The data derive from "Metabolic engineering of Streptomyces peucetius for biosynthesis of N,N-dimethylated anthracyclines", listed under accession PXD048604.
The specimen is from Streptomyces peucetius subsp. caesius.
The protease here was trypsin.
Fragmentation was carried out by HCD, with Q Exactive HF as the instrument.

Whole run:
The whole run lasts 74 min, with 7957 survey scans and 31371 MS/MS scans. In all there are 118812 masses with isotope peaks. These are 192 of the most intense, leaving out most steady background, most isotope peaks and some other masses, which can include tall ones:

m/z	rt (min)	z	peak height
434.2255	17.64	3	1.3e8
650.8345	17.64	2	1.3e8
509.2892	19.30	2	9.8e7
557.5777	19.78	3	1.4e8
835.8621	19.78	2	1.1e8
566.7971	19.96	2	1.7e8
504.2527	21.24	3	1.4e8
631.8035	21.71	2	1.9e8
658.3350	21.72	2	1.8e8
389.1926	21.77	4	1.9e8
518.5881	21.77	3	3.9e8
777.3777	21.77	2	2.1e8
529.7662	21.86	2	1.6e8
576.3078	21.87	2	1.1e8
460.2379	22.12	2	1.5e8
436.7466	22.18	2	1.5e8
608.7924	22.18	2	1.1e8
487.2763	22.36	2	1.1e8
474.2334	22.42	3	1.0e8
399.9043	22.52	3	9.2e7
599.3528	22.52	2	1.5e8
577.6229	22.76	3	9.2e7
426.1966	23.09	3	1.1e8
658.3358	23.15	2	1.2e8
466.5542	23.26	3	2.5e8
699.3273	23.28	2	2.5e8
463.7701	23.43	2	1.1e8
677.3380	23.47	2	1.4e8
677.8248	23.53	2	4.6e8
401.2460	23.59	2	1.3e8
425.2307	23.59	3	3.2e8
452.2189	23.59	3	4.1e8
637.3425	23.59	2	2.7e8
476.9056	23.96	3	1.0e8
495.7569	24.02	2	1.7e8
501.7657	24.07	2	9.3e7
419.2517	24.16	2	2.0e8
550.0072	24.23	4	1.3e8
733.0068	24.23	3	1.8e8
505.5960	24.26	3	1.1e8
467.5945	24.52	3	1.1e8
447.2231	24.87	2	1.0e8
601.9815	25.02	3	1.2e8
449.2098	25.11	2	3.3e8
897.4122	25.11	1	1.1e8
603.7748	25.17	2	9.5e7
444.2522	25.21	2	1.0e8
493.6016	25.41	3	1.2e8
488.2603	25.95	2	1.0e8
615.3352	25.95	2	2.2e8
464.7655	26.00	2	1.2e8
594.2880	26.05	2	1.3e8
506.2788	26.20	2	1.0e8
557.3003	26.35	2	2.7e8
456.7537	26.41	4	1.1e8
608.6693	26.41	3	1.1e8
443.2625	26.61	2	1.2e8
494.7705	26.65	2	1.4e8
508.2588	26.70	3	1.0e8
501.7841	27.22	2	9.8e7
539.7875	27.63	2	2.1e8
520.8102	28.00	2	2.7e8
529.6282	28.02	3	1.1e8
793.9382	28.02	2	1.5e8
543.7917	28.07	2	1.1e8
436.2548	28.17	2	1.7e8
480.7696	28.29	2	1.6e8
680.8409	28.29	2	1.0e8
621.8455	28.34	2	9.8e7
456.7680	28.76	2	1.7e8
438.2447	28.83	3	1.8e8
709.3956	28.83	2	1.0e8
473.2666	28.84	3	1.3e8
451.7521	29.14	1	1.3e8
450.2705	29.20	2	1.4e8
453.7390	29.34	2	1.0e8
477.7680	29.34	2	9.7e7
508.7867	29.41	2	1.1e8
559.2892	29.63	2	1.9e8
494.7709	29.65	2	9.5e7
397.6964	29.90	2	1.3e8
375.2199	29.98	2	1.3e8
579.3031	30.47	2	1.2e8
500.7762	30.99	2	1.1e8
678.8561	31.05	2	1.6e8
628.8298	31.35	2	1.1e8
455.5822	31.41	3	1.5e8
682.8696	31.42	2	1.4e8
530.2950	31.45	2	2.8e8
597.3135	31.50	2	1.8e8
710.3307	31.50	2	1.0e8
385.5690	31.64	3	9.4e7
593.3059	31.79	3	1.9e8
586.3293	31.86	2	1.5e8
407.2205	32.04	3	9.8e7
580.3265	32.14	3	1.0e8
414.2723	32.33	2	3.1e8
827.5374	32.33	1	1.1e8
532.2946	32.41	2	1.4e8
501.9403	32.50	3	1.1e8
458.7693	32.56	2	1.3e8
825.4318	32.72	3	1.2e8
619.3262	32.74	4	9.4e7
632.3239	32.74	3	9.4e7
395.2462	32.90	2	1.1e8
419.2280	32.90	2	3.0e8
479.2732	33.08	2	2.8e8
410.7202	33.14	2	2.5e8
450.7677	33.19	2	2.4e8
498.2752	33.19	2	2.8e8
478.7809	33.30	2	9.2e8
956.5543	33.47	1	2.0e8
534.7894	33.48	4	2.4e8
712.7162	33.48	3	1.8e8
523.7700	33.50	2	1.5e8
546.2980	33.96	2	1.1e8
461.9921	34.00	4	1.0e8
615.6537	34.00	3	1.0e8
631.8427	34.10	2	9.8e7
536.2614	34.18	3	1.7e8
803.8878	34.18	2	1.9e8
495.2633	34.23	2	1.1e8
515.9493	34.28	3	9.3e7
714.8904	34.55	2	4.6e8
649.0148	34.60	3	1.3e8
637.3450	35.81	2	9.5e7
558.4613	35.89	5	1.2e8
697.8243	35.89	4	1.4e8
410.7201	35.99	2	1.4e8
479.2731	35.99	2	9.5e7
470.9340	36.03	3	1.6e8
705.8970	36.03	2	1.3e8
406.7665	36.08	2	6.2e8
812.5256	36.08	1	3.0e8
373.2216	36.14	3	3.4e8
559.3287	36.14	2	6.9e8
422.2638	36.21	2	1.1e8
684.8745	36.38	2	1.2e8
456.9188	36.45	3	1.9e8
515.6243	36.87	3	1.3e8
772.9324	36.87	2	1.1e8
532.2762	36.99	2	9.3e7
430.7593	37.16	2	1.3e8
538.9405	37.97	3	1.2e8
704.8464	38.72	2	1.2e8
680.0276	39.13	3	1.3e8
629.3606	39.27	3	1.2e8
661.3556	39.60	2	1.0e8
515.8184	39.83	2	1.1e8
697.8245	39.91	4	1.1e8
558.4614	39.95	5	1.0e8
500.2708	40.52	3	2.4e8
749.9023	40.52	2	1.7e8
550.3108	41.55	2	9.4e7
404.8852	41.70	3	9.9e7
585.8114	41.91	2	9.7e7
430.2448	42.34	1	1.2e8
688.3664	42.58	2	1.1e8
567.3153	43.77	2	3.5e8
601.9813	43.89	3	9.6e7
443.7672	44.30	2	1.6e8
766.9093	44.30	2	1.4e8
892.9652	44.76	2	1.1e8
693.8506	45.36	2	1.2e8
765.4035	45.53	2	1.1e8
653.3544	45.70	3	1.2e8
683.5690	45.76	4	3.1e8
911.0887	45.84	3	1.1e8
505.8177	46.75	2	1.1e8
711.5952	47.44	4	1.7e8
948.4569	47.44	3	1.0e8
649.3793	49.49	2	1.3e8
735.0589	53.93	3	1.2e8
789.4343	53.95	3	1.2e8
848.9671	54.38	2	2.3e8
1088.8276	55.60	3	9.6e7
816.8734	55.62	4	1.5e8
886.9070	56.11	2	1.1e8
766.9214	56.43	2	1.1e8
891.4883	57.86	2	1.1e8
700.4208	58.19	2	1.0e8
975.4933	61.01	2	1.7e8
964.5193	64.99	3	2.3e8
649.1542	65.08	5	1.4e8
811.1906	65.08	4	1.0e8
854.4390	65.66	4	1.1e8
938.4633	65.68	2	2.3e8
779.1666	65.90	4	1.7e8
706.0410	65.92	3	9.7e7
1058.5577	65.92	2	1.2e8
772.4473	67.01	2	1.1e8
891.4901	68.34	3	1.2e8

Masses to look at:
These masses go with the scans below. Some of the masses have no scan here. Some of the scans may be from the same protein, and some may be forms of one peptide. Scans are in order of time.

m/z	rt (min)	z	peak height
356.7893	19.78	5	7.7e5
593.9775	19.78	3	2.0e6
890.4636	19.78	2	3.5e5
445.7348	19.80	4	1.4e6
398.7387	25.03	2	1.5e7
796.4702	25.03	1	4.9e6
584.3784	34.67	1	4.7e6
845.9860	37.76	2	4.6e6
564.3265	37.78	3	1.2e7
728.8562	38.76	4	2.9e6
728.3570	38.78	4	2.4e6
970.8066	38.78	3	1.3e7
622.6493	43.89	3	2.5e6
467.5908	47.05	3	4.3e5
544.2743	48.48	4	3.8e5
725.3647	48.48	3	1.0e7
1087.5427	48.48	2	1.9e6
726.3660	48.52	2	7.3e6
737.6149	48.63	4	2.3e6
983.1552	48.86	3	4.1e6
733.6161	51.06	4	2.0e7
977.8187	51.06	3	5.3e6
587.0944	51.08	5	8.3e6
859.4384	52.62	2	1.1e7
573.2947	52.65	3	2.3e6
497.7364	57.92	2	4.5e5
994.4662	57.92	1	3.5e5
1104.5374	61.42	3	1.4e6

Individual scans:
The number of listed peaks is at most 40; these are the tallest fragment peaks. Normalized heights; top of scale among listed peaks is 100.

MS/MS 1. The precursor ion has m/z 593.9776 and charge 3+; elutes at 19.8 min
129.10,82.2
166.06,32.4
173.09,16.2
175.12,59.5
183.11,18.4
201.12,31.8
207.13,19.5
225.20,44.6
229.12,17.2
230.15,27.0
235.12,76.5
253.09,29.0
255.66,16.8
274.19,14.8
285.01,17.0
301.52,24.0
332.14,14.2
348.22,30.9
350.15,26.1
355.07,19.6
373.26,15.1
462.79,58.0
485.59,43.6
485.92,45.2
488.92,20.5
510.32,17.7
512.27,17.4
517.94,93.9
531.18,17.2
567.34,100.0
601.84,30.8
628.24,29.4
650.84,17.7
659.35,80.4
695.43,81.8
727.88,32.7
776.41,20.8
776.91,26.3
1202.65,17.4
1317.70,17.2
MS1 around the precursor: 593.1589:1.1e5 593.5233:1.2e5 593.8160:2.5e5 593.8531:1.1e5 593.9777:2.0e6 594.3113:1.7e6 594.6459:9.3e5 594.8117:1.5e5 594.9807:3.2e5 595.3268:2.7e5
Marked peaks:
175.12 y1 +R
274.19 y2 +V
373.26 y3 +V
510.32 y4 +H
255.66 y4 2+
567.34 y5 +G
695.43 y6 +K
348.22 y6 2+
462.79 y8 2+ +TK
1202.65 y10 +YD
601.84 y10 2+
1317.70 y11 +D
659.35 y11 2+
727.88 y12 2+ +H
485.59 y12 3+
776.41 y13 2+ +P
517.94 y13 3+
229.12 b2 +ID
650.84 y11-NH3 2+
201.12 a2
207.13 internal-PH-CO
230.15 internal-TK
235.12 internal-PH
253.09 internal-HD
350.15 internal-DPH
531.18 internal-HDYD
628.24 internal-PHDYD
485.92 y12 3+ isotope
776.91 y13 2+ isotope
Peptide matches:
1. IDPHDYDTKKGHVVR (0.99)

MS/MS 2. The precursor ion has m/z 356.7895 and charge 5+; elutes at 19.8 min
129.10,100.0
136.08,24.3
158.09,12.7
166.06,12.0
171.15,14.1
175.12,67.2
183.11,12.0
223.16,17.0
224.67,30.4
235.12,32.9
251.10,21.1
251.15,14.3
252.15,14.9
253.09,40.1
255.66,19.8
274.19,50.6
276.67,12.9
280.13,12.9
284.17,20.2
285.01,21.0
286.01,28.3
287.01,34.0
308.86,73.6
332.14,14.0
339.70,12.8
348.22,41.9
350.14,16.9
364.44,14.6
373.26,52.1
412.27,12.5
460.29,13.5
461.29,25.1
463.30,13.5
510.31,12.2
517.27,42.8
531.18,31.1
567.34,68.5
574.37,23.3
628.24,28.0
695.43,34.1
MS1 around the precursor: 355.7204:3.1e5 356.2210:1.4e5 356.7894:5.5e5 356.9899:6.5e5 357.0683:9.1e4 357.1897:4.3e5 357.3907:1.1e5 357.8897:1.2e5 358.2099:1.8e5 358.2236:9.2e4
Same neutral mass as scan 1, in a different charge state and at about the same time. Recurring here: that scan's y1, y2, y3, y4, y4 2+, y5, y6 and y6 2+.
Marked peaks:
175.12 y1 +R
274.19 y2 +V
373.26 y3 +V
510.31 y4 +H
255.66 y4 2+
567.34 y5 +G
284.17 y5 2+
695.43 y6 +K
348.22 y6 2+
412.27 y7 2+ +K
308.86 y8 3+ +T
158.09 y1-NH3
339.70 y6-NH3 2+
235.12 internal-PH
253.09 internal-HD
350.14 internal-DPH
531.18 internal-HDYD
628.24 internal-PHDYD
136.08 Y immonium
Peptide matches:
1. IDPHDYDTKKGHVVR (0.99)

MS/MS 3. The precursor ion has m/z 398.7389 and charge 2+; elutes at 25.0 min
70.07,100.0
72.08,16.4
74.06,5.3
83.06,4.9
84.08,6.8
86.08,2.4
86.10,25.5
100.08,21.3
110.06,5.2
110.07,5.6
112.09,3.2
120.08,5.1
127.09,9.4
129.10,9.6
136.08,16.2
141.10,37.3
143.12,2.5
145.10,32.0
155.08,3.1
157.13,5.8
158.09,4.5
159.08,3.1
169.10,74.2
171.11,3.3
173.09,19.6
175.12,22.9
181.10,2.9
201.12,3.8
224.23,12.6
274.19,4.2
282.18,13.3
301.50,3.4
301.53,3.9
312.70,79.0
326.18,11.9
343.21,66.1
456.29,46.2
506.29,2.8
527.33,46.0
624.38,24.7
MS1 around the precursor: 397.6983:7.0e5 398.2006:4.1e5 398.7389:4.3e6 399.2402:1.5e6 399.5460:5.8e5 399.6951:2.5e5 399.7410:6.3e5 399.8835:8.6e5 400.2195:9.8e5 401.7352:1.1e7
Marked peaks:
175.12 y1 +R
343.21 y3 +PA
456.29 y4 +L
527.33 y5 +A
624.38 y6 +P
312.70 y6 2+
173.09 b2 +AT
158.09 y1-NH3
326.18 y3-NH3
155.08 b2-H2O
145.10 a2
141.10 internal-PA-CO
169.10 internal-PA
282.18 internal-PAL
70.07 P immonium
74.06 T immonium
86.10 L/I immonium
112.09 R-NH3 immonium
Peptide matches:
1. ATPALPAR (0.99)

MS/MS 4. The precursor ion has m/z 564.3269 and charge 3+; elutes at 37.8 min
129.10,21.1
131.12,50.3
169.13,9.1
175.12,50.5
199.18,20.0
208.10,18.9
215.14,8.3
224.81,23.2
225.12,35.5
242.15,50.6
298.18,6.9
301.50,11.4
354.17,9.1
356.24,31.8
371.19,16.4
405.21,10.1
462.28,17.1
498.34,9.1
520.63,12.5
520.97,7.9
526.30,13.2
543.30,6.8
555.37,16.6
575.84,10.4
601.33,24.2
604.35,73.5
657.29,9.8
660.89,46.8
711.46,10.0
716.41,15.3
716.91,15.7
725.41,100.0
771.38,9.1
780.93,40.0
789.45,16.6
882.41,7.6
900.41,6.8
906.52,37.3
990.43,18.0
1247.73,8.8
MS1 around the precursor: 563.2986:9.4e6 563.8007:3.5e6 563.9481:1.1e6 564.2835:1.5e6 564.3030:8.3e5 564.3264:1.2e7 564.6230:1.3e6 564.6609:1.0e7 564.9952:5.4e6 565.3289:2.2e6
Marked peaks:
175.12 y1 +R
555.37 y5
711.46 y6 +R
356.24 y6 2+
462.28 y8 2+ +PD
526.30 y9 2+ +Q
575.84 y10 2+ +V
604.35 y11 2+ +G
660.89 y12 2+ +L
725.41 y13 2+ +E
789.45 y14 2+ +Q
242.15 b2 +LQ
371.19 b3 +E
906.52 y8-NH3
716.41 y13-H2O 2+
716.91 y13-NH3 2+
780.93 y14-NH3 2+
225.12 b2-NH3
354.17 b3-NH3
Peptide matches:
1. LQELGVQPDRPVAIR (0.99)

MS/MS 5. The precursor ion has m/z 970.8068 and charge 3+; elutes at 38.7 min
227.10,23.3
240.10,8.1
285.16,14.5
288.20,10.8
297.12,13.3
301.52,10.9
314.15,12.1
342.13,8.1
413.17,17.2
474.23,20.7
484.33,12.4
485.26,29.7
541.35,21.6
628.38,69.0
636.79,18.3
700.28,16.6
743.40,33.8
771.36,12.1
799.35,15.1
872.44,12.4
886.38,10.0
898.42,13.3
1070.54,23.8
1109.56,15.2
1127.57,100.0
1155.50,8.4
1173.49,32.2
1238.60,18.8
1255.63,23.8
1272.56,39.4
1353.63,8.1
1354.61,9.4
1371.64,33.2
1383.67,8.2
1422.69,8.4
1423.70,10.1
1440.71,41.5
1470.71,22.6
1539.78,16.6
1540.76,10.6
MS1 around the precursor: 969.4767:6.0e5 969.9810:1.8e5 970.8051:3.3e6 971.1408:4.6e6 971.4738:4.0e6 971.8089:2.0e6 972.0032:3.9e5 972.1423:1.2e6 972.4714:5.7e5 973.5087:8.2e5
Marked peaks:
288.20 y2 +LR
484.33 y4 +PV
541.35 y5 +G
628.38 y6 +S
743.40 y7 +D
872.44 y8 +E
485.26 y9 2+ +P
1070.54 y10 +T
1127.57 y11 +G
1255.63 y12 +Q
1383.67 y13 +Q
1440.71 y14 +G
1539.78 y15 +V
474.23 b4
771.36 b7 +PEA
886.38 b8 +D
1173.49 b11 +TGE
1272.56 b12 +V
636.79 b12 2+
1371.64 b13 +V
1470.71 b14 +V
1109.56 y11-H2O
1238.60 y12-NH3
1422.69 y14-H2O
1423.70 y14-NH3
227.10 b2-NH3
1155.50 b11-H2O
1353.63 b13-H2O
1354.61 b13-NH3
285.16 internal-VGQ
314.15 internal-GQQ
342.13 internal-PED
413.17 internal-PEAD
Peptide matches:
1. DKETPEADTGEVVVGQQGTPEDSGPVLR (0.99)

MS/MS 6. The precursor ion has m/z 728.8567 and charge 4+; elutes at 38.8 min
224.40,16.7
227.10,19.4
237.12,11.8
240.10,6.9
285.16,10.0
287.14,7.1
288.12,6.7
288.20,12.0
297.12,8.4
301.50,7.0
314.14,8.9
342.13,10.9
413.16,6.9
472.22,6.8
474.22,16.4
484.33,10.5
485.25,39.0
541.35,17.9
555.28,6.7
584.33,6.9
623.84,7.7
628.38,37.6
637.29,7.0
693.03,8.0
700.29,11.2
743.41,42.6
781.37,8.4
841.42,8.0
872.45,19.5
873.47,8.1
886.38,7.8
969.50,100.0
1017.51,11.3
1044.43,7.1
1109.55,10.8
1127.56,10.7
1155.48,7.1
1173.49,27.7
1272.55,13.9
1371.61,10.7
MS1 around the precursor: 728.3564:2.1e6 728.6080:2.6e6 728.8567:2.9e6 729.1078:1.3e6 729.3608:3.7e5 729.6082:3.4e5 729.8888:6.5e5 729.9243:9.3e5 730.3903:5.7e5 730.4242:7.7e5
Marked peaks:
288.20 y2 +LR
484.33 y4 +PV
541.35 y5 +G
628.38 y6 +S
743.41 y7 +D
872.45 y8 +E
969.50 y9 +P
485.25 y9 2+
1127.56 y11 +GT
474.22 b4
886.38 b8
1173.49 b11 +TGE
1272.55 b12 +V
1371.61 b13 +V
1109.55 y11-H2O
555.28 y11-H2O 2+
227.10 b2-NH3
1155.48 b11-H2O
285.16 internal-VGQ
287.14 internal-QGT
288.12 internal-ADT
314.14 internal-GQQ
342.13 internal-PED
Peptide matches:
1. DKETPEADTGEVVVGQQGTPEDSGPVLR with an M+2 precursor (0.95)

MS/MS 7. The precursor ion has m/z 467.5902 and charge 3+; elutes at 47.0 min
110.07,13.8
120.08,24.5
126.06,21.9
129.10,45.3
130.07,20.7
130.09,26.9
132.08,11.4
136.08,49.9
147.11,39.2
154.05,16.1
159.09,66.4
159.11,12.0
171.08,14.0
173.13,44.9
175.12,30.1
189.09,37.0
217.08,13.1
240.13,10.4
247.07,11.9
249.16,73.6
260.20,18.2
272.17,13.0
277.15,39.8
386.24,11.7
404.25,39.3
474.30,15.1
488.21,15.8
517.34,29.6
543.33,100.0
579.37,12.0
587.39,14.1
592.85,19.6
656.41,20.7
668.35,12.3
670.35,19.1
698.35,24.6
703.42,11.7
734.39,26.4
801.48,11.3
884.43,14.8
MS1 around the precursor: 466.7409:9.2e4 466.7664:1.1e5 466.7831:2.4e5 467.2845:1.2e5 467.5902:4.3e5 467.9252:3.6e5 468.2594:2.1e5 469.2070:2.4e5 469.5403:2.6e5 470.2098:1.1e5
Marked peaks:
147.11 y1 +K
260.20 y2 +L
404.25 y4 +GS
517.34 y5 +L
703.42 y6 +W
592.85 y10 2+
217.08 b2 +SE
488.21 b4 +DR
698.35 b6 +PL
884.43 b7 +W
129.10 y1-H2O
130.09 y1-NH3
386.24 y4-H2O
189.09 a2
670.35 a6
159.09 W immonium
Peptide matches:
1. SEDRPLWLGSLK (0.98)

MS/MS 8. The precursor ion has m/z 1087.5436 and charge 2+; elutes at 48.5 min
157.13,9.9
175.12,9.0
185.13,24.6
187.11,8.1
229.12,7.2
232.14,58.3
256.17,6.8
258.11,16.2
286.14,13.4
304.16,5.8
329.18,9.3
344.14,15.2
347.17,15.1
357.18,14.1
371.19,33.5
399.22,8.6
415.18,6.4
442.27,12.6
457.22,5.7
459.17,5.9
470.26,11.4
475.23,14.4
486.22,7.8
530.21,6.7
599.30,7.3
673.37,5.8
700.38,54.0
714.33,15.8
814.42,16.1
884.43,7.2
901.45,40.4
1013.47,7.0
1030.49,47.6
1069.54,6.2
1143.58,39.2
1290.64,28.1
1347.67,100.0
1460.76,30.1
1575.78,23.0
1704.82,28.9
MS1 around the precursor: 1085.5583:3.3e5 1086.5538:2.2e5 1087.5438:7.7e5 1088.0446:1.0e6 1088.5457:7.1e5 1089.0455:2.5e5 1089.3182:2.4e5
Marked peaks:
175.12 y1 +R
232.14 y2 +G
347.17 y3 +D
475.23 y4 +Q
700.38 y6 +PK
814.42 y7 +N
901.45 y8 +S
1030.49 y9 +E
1143.58 y10 +I
1290.64 y11 +F
1347.67 y12 +G
1460.76 y13 +L
1575.78 y14 +D
1704.82 y15 +E
185.13 b2 +LA
256.17 b3 +A
371.19 b4 +D
470.26 b5 +V
599.30 b6 +E
714.33 b7 +D
884.43 b9 +LG
157.13 a2
442.27 a5
229.12 internal-VE
258.11 internal-AAD
286.14 internal-ADV
344.14 internal-DVE
357.18 internal-AADV
415.18 internal-ADVE
459.17 internal-DVED
Peptide matches:
1. LAADVEDLGFIESNPKQDGR (0.99)

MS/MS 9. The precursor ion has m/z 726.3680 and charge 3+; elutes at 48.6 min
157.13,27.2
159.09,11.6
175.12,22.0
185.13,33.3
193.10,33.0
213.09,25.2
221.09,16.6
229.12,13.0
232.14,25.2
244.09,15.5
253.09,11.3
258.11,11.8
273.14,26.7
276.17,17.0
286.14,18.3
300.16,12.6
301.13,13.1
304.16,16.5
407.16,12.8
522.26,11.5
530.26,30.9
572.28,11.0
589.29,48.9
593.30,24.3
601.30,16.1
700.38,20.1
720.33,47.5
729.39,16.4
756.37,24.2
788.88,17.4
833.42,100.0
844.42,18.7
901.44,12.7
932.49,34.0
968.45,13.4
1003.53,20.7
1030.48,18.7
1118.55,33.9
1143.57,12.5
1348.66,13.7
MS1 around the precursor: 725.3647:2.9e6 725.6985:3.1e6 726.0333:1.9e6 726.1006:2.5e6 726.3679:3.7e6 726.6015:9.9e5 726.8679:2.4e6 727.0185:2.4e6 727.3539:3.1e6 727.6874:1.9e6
Marked peaks:
175.12 y1 +R
232.14 y2 +G
700.38 y6
901.44 y8 +SN
1030.48 y9 +E
1143.57 y10 +I
185.13 b2 +LA
157.13 a2
258.11 internal-AAD
286.14 internal-ADV
Peptide matches:
1. LAADVEDLGFIESNPKQDGR with an M+3 precursor (0.90)

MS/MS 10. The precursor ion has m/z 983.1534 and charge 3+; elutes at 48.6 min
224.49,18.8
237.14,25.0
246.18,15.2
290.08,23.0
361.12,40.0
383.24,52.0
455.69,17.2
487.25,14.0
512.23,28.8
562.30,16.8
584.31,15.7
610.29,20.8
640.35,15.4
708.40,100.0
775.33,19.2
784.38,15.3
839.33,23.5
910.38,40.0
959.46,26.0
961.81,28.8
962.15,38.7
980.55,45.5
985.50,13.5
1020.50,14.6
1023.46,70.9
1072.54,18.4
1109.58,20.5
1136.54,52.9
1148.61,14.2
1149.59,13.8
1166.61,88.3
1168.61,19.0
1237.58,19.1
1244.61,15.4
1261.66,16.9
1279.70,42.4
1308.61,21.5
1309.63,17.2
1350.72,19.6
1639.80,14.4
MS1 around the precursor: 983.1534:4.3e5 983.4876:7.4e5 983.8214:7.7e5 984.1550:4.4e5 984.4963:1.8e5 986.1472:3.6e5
Marked peaks:
246.18 y2 +VK
383.24 y3 +H
708.40 y6 +PLD
980.55 y9 +GSK
1109.58 y10 +E
1166.61 y11 +G
1279.70 y12 +L
640.35 y12 2+
1350.72 y13 +A
1639.80 y15 +C(cam)E
959.46 y26 3+
839.33 b7
910.38 b8 +A
455.69 b8 2+
1023.46 b9 +I
512.23 b9 2+
1136.54 b10 +I
1237.58 b11 +T
1308.61 b12 +A
1148.61 y11-H2O
1149.59 y11-NH3
775.33 b7-CH4SO
1072.54 b10-CH4SO
610.29 b11-H2O 2+
237.14 internal-HV
290.08 internal-C(cam)E
361.12 internal-AC(cam)E
562.30 internal-PLDHV
Peptide matches:
1. AM(ox)REGYDAIITAC(cam)EALGEGSKPLDHVK (0.99)

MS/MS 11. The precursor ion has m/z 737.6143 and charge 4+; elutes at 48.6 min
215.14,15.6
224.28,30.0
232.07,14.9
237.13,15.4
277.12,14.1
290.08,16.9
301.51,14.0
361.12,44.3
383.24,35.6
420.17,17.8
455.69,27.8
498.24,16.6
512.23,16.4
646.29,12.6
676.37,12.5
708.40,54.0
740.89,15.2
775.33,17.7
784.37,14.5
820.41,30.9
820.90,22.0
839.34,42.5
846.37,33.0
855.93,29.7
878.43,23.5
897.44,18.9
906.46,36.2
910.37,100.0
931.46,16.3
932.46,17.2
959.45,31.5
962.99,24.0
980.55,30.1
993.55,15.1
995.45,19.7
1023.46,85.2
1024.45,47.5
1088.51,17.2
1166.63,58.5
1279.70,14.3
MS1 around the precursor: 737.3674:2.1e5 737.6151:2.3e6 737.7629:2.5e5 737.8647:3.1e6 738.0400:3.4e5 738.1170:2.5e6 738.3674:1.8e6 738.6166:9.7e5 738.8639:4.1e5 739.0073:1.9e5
The same neutral mass as scan 10, at another charge and at about the same time. Shared peaks include that scan's b8 2+, b9, b9 2+, y3, y6, y9, y11 and y12.
Marked peaks:
383.24 y3 +HVK
708.40 y6 +PLD
980.55 y9 +GSK
1166.63 y11 +GE
1279.70 y12 +L
820.41 y15 2+ +C(cam)EA
855.93 y16 2+ +A
906.46 y17 2+ +T
962.99 y18 2+ +I
839.34 b7
420.17 b7 2+
910.37 b8 +A
455.69 b8 2+
1023.46 b9 +I
512.23 b9 2+
897.44 y17-H2O 2+
775.33 b7-CH4SO
846.37 b8-CH4SO
959.45 b9-CH4SO
215.14 internal-IT
232.07 internal-AC(cam)
237.13 internal-HV
290.08 internal-C(cam)E
361.12 internal-AC(cam)E
Peptide matches:
1. AM(ox)REGYDAIITAC(cam)EALGEGSKPLDHVK (0.90)

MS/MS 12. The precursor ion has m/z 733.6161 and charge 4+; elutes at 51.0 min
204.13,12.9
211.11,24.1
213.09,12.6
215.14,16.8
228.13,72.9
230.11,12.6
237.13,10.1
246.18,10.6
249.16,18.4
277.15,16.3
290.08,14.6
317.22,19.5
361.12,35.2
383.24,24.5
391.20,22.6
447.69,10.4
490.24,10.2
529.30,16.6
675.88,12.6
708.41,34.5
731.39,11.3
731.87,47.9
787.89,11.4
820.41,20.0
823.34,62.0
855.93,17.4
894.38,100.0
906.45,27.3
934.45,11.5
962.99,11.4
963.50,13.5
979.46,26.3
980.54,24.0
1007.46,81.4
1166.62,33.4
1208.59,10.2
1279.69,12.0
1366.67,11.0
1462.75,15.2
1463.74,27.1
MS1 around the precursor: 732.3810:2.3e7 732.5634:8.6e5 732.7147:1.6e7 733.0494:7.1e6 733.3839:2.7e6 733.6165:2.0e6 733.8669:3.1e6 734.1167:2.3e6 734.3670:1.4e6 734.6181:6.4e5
Relative to scan 11, this peptide measures about 15.99 Da lighter. The peaks in common include scan 11's y6, y9, y11, y12, y15 2+, y16 2+, y17 2+ and y18 2+. Moved by the same mass, divided by the ion's charge: scan 11's b7 to 823.34, b8 to 894.38, b8 2+ to 447.69, b9 to 1007.46.
Marked peaks:
246.18 y2 +VK
383.24 y3 +H
708.41 y6 +PLD
980.54 y9 +GSK
1166.62 y11 +GE
1279.69 y12 +L
675.88 y13 2+ +A
820.41 y15 2+ +C(cam)E
855.93 y16 2+ +A
906.45 y17 2+ +T
962.99 y18 2+ +I
823.34 b7
894.38 b8 +A
447.69 b8 2+
1007.46 b9 +I
1462.75 y14-NH3
731.39 y14-H2O 2+
731.87 y14-NH3 2+
1208.59 b23-H2O 2+
979.46 a9
215.14 internal-IT
237.13 internal-HV
290.08 internal-C(cam)E
361.12 internal-AC(cam)E
Peptide matches:
1. AMREGYDAIITAC(cam)EALGEGSKPLDHVK (0.99)

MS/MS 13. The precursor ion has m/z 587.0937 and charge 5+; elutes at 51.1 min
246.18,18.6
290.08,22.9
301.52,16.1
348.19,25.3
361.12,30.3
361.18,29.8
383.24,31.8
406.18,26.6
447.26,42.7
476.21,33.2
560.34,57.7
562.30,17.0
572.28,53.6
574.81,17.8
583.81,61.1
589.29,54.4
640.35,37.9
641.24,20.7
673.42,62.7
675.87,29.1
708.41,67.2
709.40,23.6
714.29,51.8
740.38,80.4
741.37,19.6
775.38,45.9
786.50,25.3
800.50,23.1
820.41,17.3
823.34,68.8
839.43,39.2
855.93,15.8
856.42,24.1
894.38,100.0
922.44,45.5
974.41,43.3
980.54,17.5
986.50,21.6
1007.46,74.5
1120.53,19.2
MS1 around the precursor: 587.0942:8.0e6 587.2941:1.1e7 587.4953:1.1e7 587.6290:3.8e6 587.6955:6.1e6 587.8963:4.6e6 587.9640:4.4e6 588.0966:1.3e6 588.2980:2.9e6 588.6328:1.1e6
The same neutral mass as scan 12, in a different charge state and at about the same time. Shared peaks include that scan's b9, y2, y3, y6, y9, y13 2+, y15 2+ and y16 2+.
Marked peaks:
246.18 y2 +VK
383.24 y3 +H
708.41 y6 +PLD
980.54 y9 +GSK
583.81 y11 2+ +GE
640.35 y12 2+ +L
675.87 y13 2+ +A
820.41 y15 2+ +C(cam)E
855.93 y16 2+ +A
823.34 b7
894.38 b8 +A
1007.46 b9 +I
1120.53 b10 +I
574.81 y11-H2O 2+
361.12 internal-AC(cam)E
562.30 internal-PLDHV
856.42 y16 2+ isotope
Peptide matches:
1. AMREGYDAIITAC(cam)EALGEGSKPLDHVK (0.99)
Probable second peptide in the scan: ARATGDPAVFWLDEGR/3 at m/z 587.63, with y3 361.18, y4 476.21, b6 572.28, y5 589.29, y6 775.38, b9 839.43, y7 922.44, b10 986.50

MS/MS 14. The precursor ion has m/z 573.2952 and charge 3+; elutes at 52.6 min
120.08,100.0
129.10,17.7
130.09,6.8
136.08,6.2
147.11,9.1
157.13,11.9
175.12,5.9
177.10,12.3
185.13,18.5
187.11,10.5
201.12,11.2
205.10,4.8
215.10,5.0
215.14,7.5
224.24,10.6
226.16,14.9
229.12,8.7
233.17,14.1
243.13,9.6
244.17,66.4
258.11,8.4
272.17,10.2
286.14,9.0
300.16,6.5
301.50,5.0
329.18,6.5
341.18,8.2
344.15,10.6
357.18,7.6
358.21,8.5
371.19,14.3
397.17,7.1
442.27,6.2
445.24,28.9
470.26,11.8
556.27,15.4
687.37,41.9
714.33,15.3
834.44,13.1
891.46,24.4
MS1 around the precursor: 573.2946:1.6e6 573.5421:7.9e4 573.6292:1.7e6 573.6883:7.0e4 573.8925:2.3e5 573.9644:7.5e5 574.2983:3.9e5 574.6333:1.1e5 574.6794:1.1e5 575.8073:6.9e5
Against scan 8, the neutral mass is about 456.21 Da lighter. Recurring here: scan 8's b2, b4, b5 and b7. Shifted by that mass: scan 8's y6 to 244.17 (y2 here), y7 to 358.21 (y3 here), y8 to 445.24 (y4 here), y10 to 687.37 (y6 here), y11 to 834.44 (y7 here).
Marked peaks:
147.11 y1 +K
244.17 y2 +P
358.21 y3 +N
445.24 y4 +S
687.37 y6 +IE
834.44 y7 +F
891.46 y8 +G
185.13 b2 +LA
371.19 b4 +AD
470.26 b5 +V
714.33 b7 +ED
129.10 y1-H2O
130.09 y1-NH3
226.16 y2-H2O
341.18 y3-NH3
556.27 y5-H2O
157.13 a2
442.27 a5
177.10 internal-GF-CO
187.11 internal-DV-CO
201.12 internal-VE-CO
205.10 internal-GF
215.10 internal-DV
215.14 internal-IE-CO
229.12 internal-VE
243.13 internal-IE
258.11 internal-AAD
286.14 internal-ADV
344.15 internal-DVE
357.18 internal-AADV
120.08 F immonium
Peptide matches:
1. LAADVEDLGFIESNPK (0.99)

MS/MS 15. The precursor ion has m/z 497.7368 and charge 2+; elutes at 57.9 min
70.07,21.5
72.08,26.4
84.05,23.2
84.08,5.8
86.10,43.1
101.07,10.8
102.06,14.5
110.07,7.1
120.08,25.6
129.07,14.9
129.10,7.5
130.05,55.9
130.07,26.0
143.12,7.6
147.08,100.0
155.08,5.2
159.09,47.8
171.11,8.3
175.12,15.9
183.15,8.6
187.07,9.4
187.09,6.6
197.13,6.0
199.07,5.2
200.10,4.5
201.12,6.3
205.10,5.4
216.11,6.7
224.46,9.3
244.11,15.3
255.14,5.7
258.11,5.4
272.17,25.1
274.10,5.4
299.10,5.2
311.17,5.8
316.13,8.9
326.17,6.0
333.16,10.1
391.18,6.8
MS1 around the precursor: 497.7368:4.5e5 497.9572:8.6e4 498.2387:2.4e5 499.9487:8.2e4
Marked peaks:
147.08 y1 +Q
333.16 y2 +W
129.07 b2 +AG
258.11 b3 +E
130.05 y1-NH3
316.13 y2-NH3
101.07 a2
187.07 internal-GE
201.12 internal-SL
205.10 internal-FG
216.11 internal-GW-CO
244.11 internal-GW
274.10 internal-GES
391.18 internal-FGW
84.05 E-H2O immonium
86.10 L/I immonium
102.06 E immonium
120.08 F immonium
159.09 W immonium
Peptide matches:
1. AGESLFGWQ (0.95)

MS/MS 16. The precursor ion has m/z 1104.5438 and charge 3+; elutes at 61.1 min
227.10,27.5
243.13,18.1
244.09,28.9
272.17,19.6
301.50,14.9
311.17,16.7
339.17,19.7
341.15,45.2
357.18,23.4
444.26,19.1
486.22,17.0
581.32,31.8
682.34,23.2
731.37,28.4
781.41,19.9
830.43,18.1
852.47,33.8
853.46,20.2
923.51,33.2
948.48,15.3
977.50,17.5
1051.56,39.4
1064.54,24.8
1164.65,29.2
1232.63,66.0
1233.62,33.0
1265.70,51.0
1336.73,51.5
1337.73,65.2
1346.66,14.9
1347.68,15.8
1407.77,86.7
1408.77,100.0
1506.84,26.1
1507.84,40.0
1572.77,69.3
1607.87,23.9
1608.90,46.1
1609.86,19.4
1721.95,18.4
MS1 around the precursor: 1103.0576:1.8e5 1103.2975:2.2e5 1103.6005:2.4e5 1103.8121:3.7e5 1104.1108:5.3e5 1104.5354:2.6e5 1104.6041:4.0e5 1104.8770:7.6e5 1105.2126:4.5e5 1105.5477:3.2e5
Marked peaks:
731.37 y6
830.43 y7 +V
977.50 y8 +F
1064.54 y9 +S
1232.63 y11 +PA
1346.66 y12 +N
1572.77 y14 +PE
357.18 y6-H2O 2+
948.48 y17-H2O 2+
341.15 internal-PEN
486.22 internal-EQVE
1347.68 y12 isotope
Peptide matches:
1. AGIAAAEYSAKSDYVELPENPASFVAEQVER (0.60)

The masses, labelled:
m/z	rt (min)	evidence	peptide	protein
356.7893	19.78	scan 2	IDPHDYDTKKGHVVR	infC
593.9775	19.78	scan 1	IDPHDYDTKKGHVVR	infC
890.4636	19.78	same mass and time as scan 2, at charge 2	IDPHDYDTKKGHVVR	infC
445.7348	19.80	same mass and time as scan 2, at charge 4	IDPHDYDTKKGHVVR	infC
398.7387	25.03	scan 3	ATPALPAR	-
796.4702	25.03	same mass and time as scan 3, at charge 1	ATPALPAR	-
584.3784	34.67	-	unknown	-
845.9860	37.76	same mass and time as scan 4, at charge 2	LQELGVQPDRPVAIR	-
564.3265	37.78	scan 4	LQELGVQPDRPVAIR	-
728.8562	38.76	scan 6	DKETPEADTGEVVVGQQGTPEDSGPVLR with an M+2 precursor	-
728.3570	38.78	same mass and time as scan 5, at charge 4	DKETPEADTGEVVVGQQGTPEDSGPVLR	-
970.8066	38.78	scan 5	DKETPEADTGEVVVGQQGTPEDSGPVLR	-
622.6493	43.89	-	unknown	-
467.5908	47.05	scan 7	SEDRPLWLGSLK	-
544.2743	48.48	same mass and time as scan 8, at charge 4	LAADVEDLGFIESNPKQDGR	infC
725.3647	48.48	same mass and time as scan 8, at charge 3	LAADVEDLGFIESNPKQDGR	infC
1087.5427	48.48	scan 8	LAADVEDLGFIESNPKQDGR	infC
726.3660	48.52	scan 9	LAADVEDLGFIESNPKQDGR with an M+3 precursor	infC
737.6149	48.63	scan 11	AM(ox)REGYDAIITAC(cam)EALGEGSKPLDHVK	-
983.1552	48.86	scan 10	AM(ox)REGYDAIITAC(cam)EALGEGSKPLDHVK	-
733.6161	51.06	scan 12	AMREGYDAIITAC(cam)EALGEGSKPLDHVK	-
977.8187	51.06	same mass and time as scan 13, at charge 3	AMREGYDAIITAC(cam)EALGEGSKPLDHVK	-
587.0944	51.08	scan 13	AMREGYDAIITAC(cam)EALGEGSKPLDHVK	-
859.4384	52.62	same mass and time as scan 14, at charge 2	LAADVEDLGFIESNPK	infC
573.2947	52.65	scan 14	LAADVEDLGFIESNPK	infC
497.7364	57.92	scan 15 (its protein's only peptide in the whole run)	AGESLFGWQ	PTS glucose transporter subunit IIA (A0ABY6I1Y9) (rests on one peptide)
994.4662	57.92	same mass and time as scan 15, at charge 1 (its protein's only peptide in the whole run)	AGESLFGWQ	PTS glucose transporter subunit IIA (A0ABY6I1Y9) (rests on one peptide)
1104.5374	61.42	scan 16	AGIAAAEYSAKSDYVELPENPASFVAEQVER (uncertain)	-

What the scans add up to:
- Scans 1, 2, 8, 9 and 14: 3 peptides of Translation initiation factor IF-3 (infC, A0ABY6I2H1). These scans cover residues 117-131 and 163-182 of its 232 residues.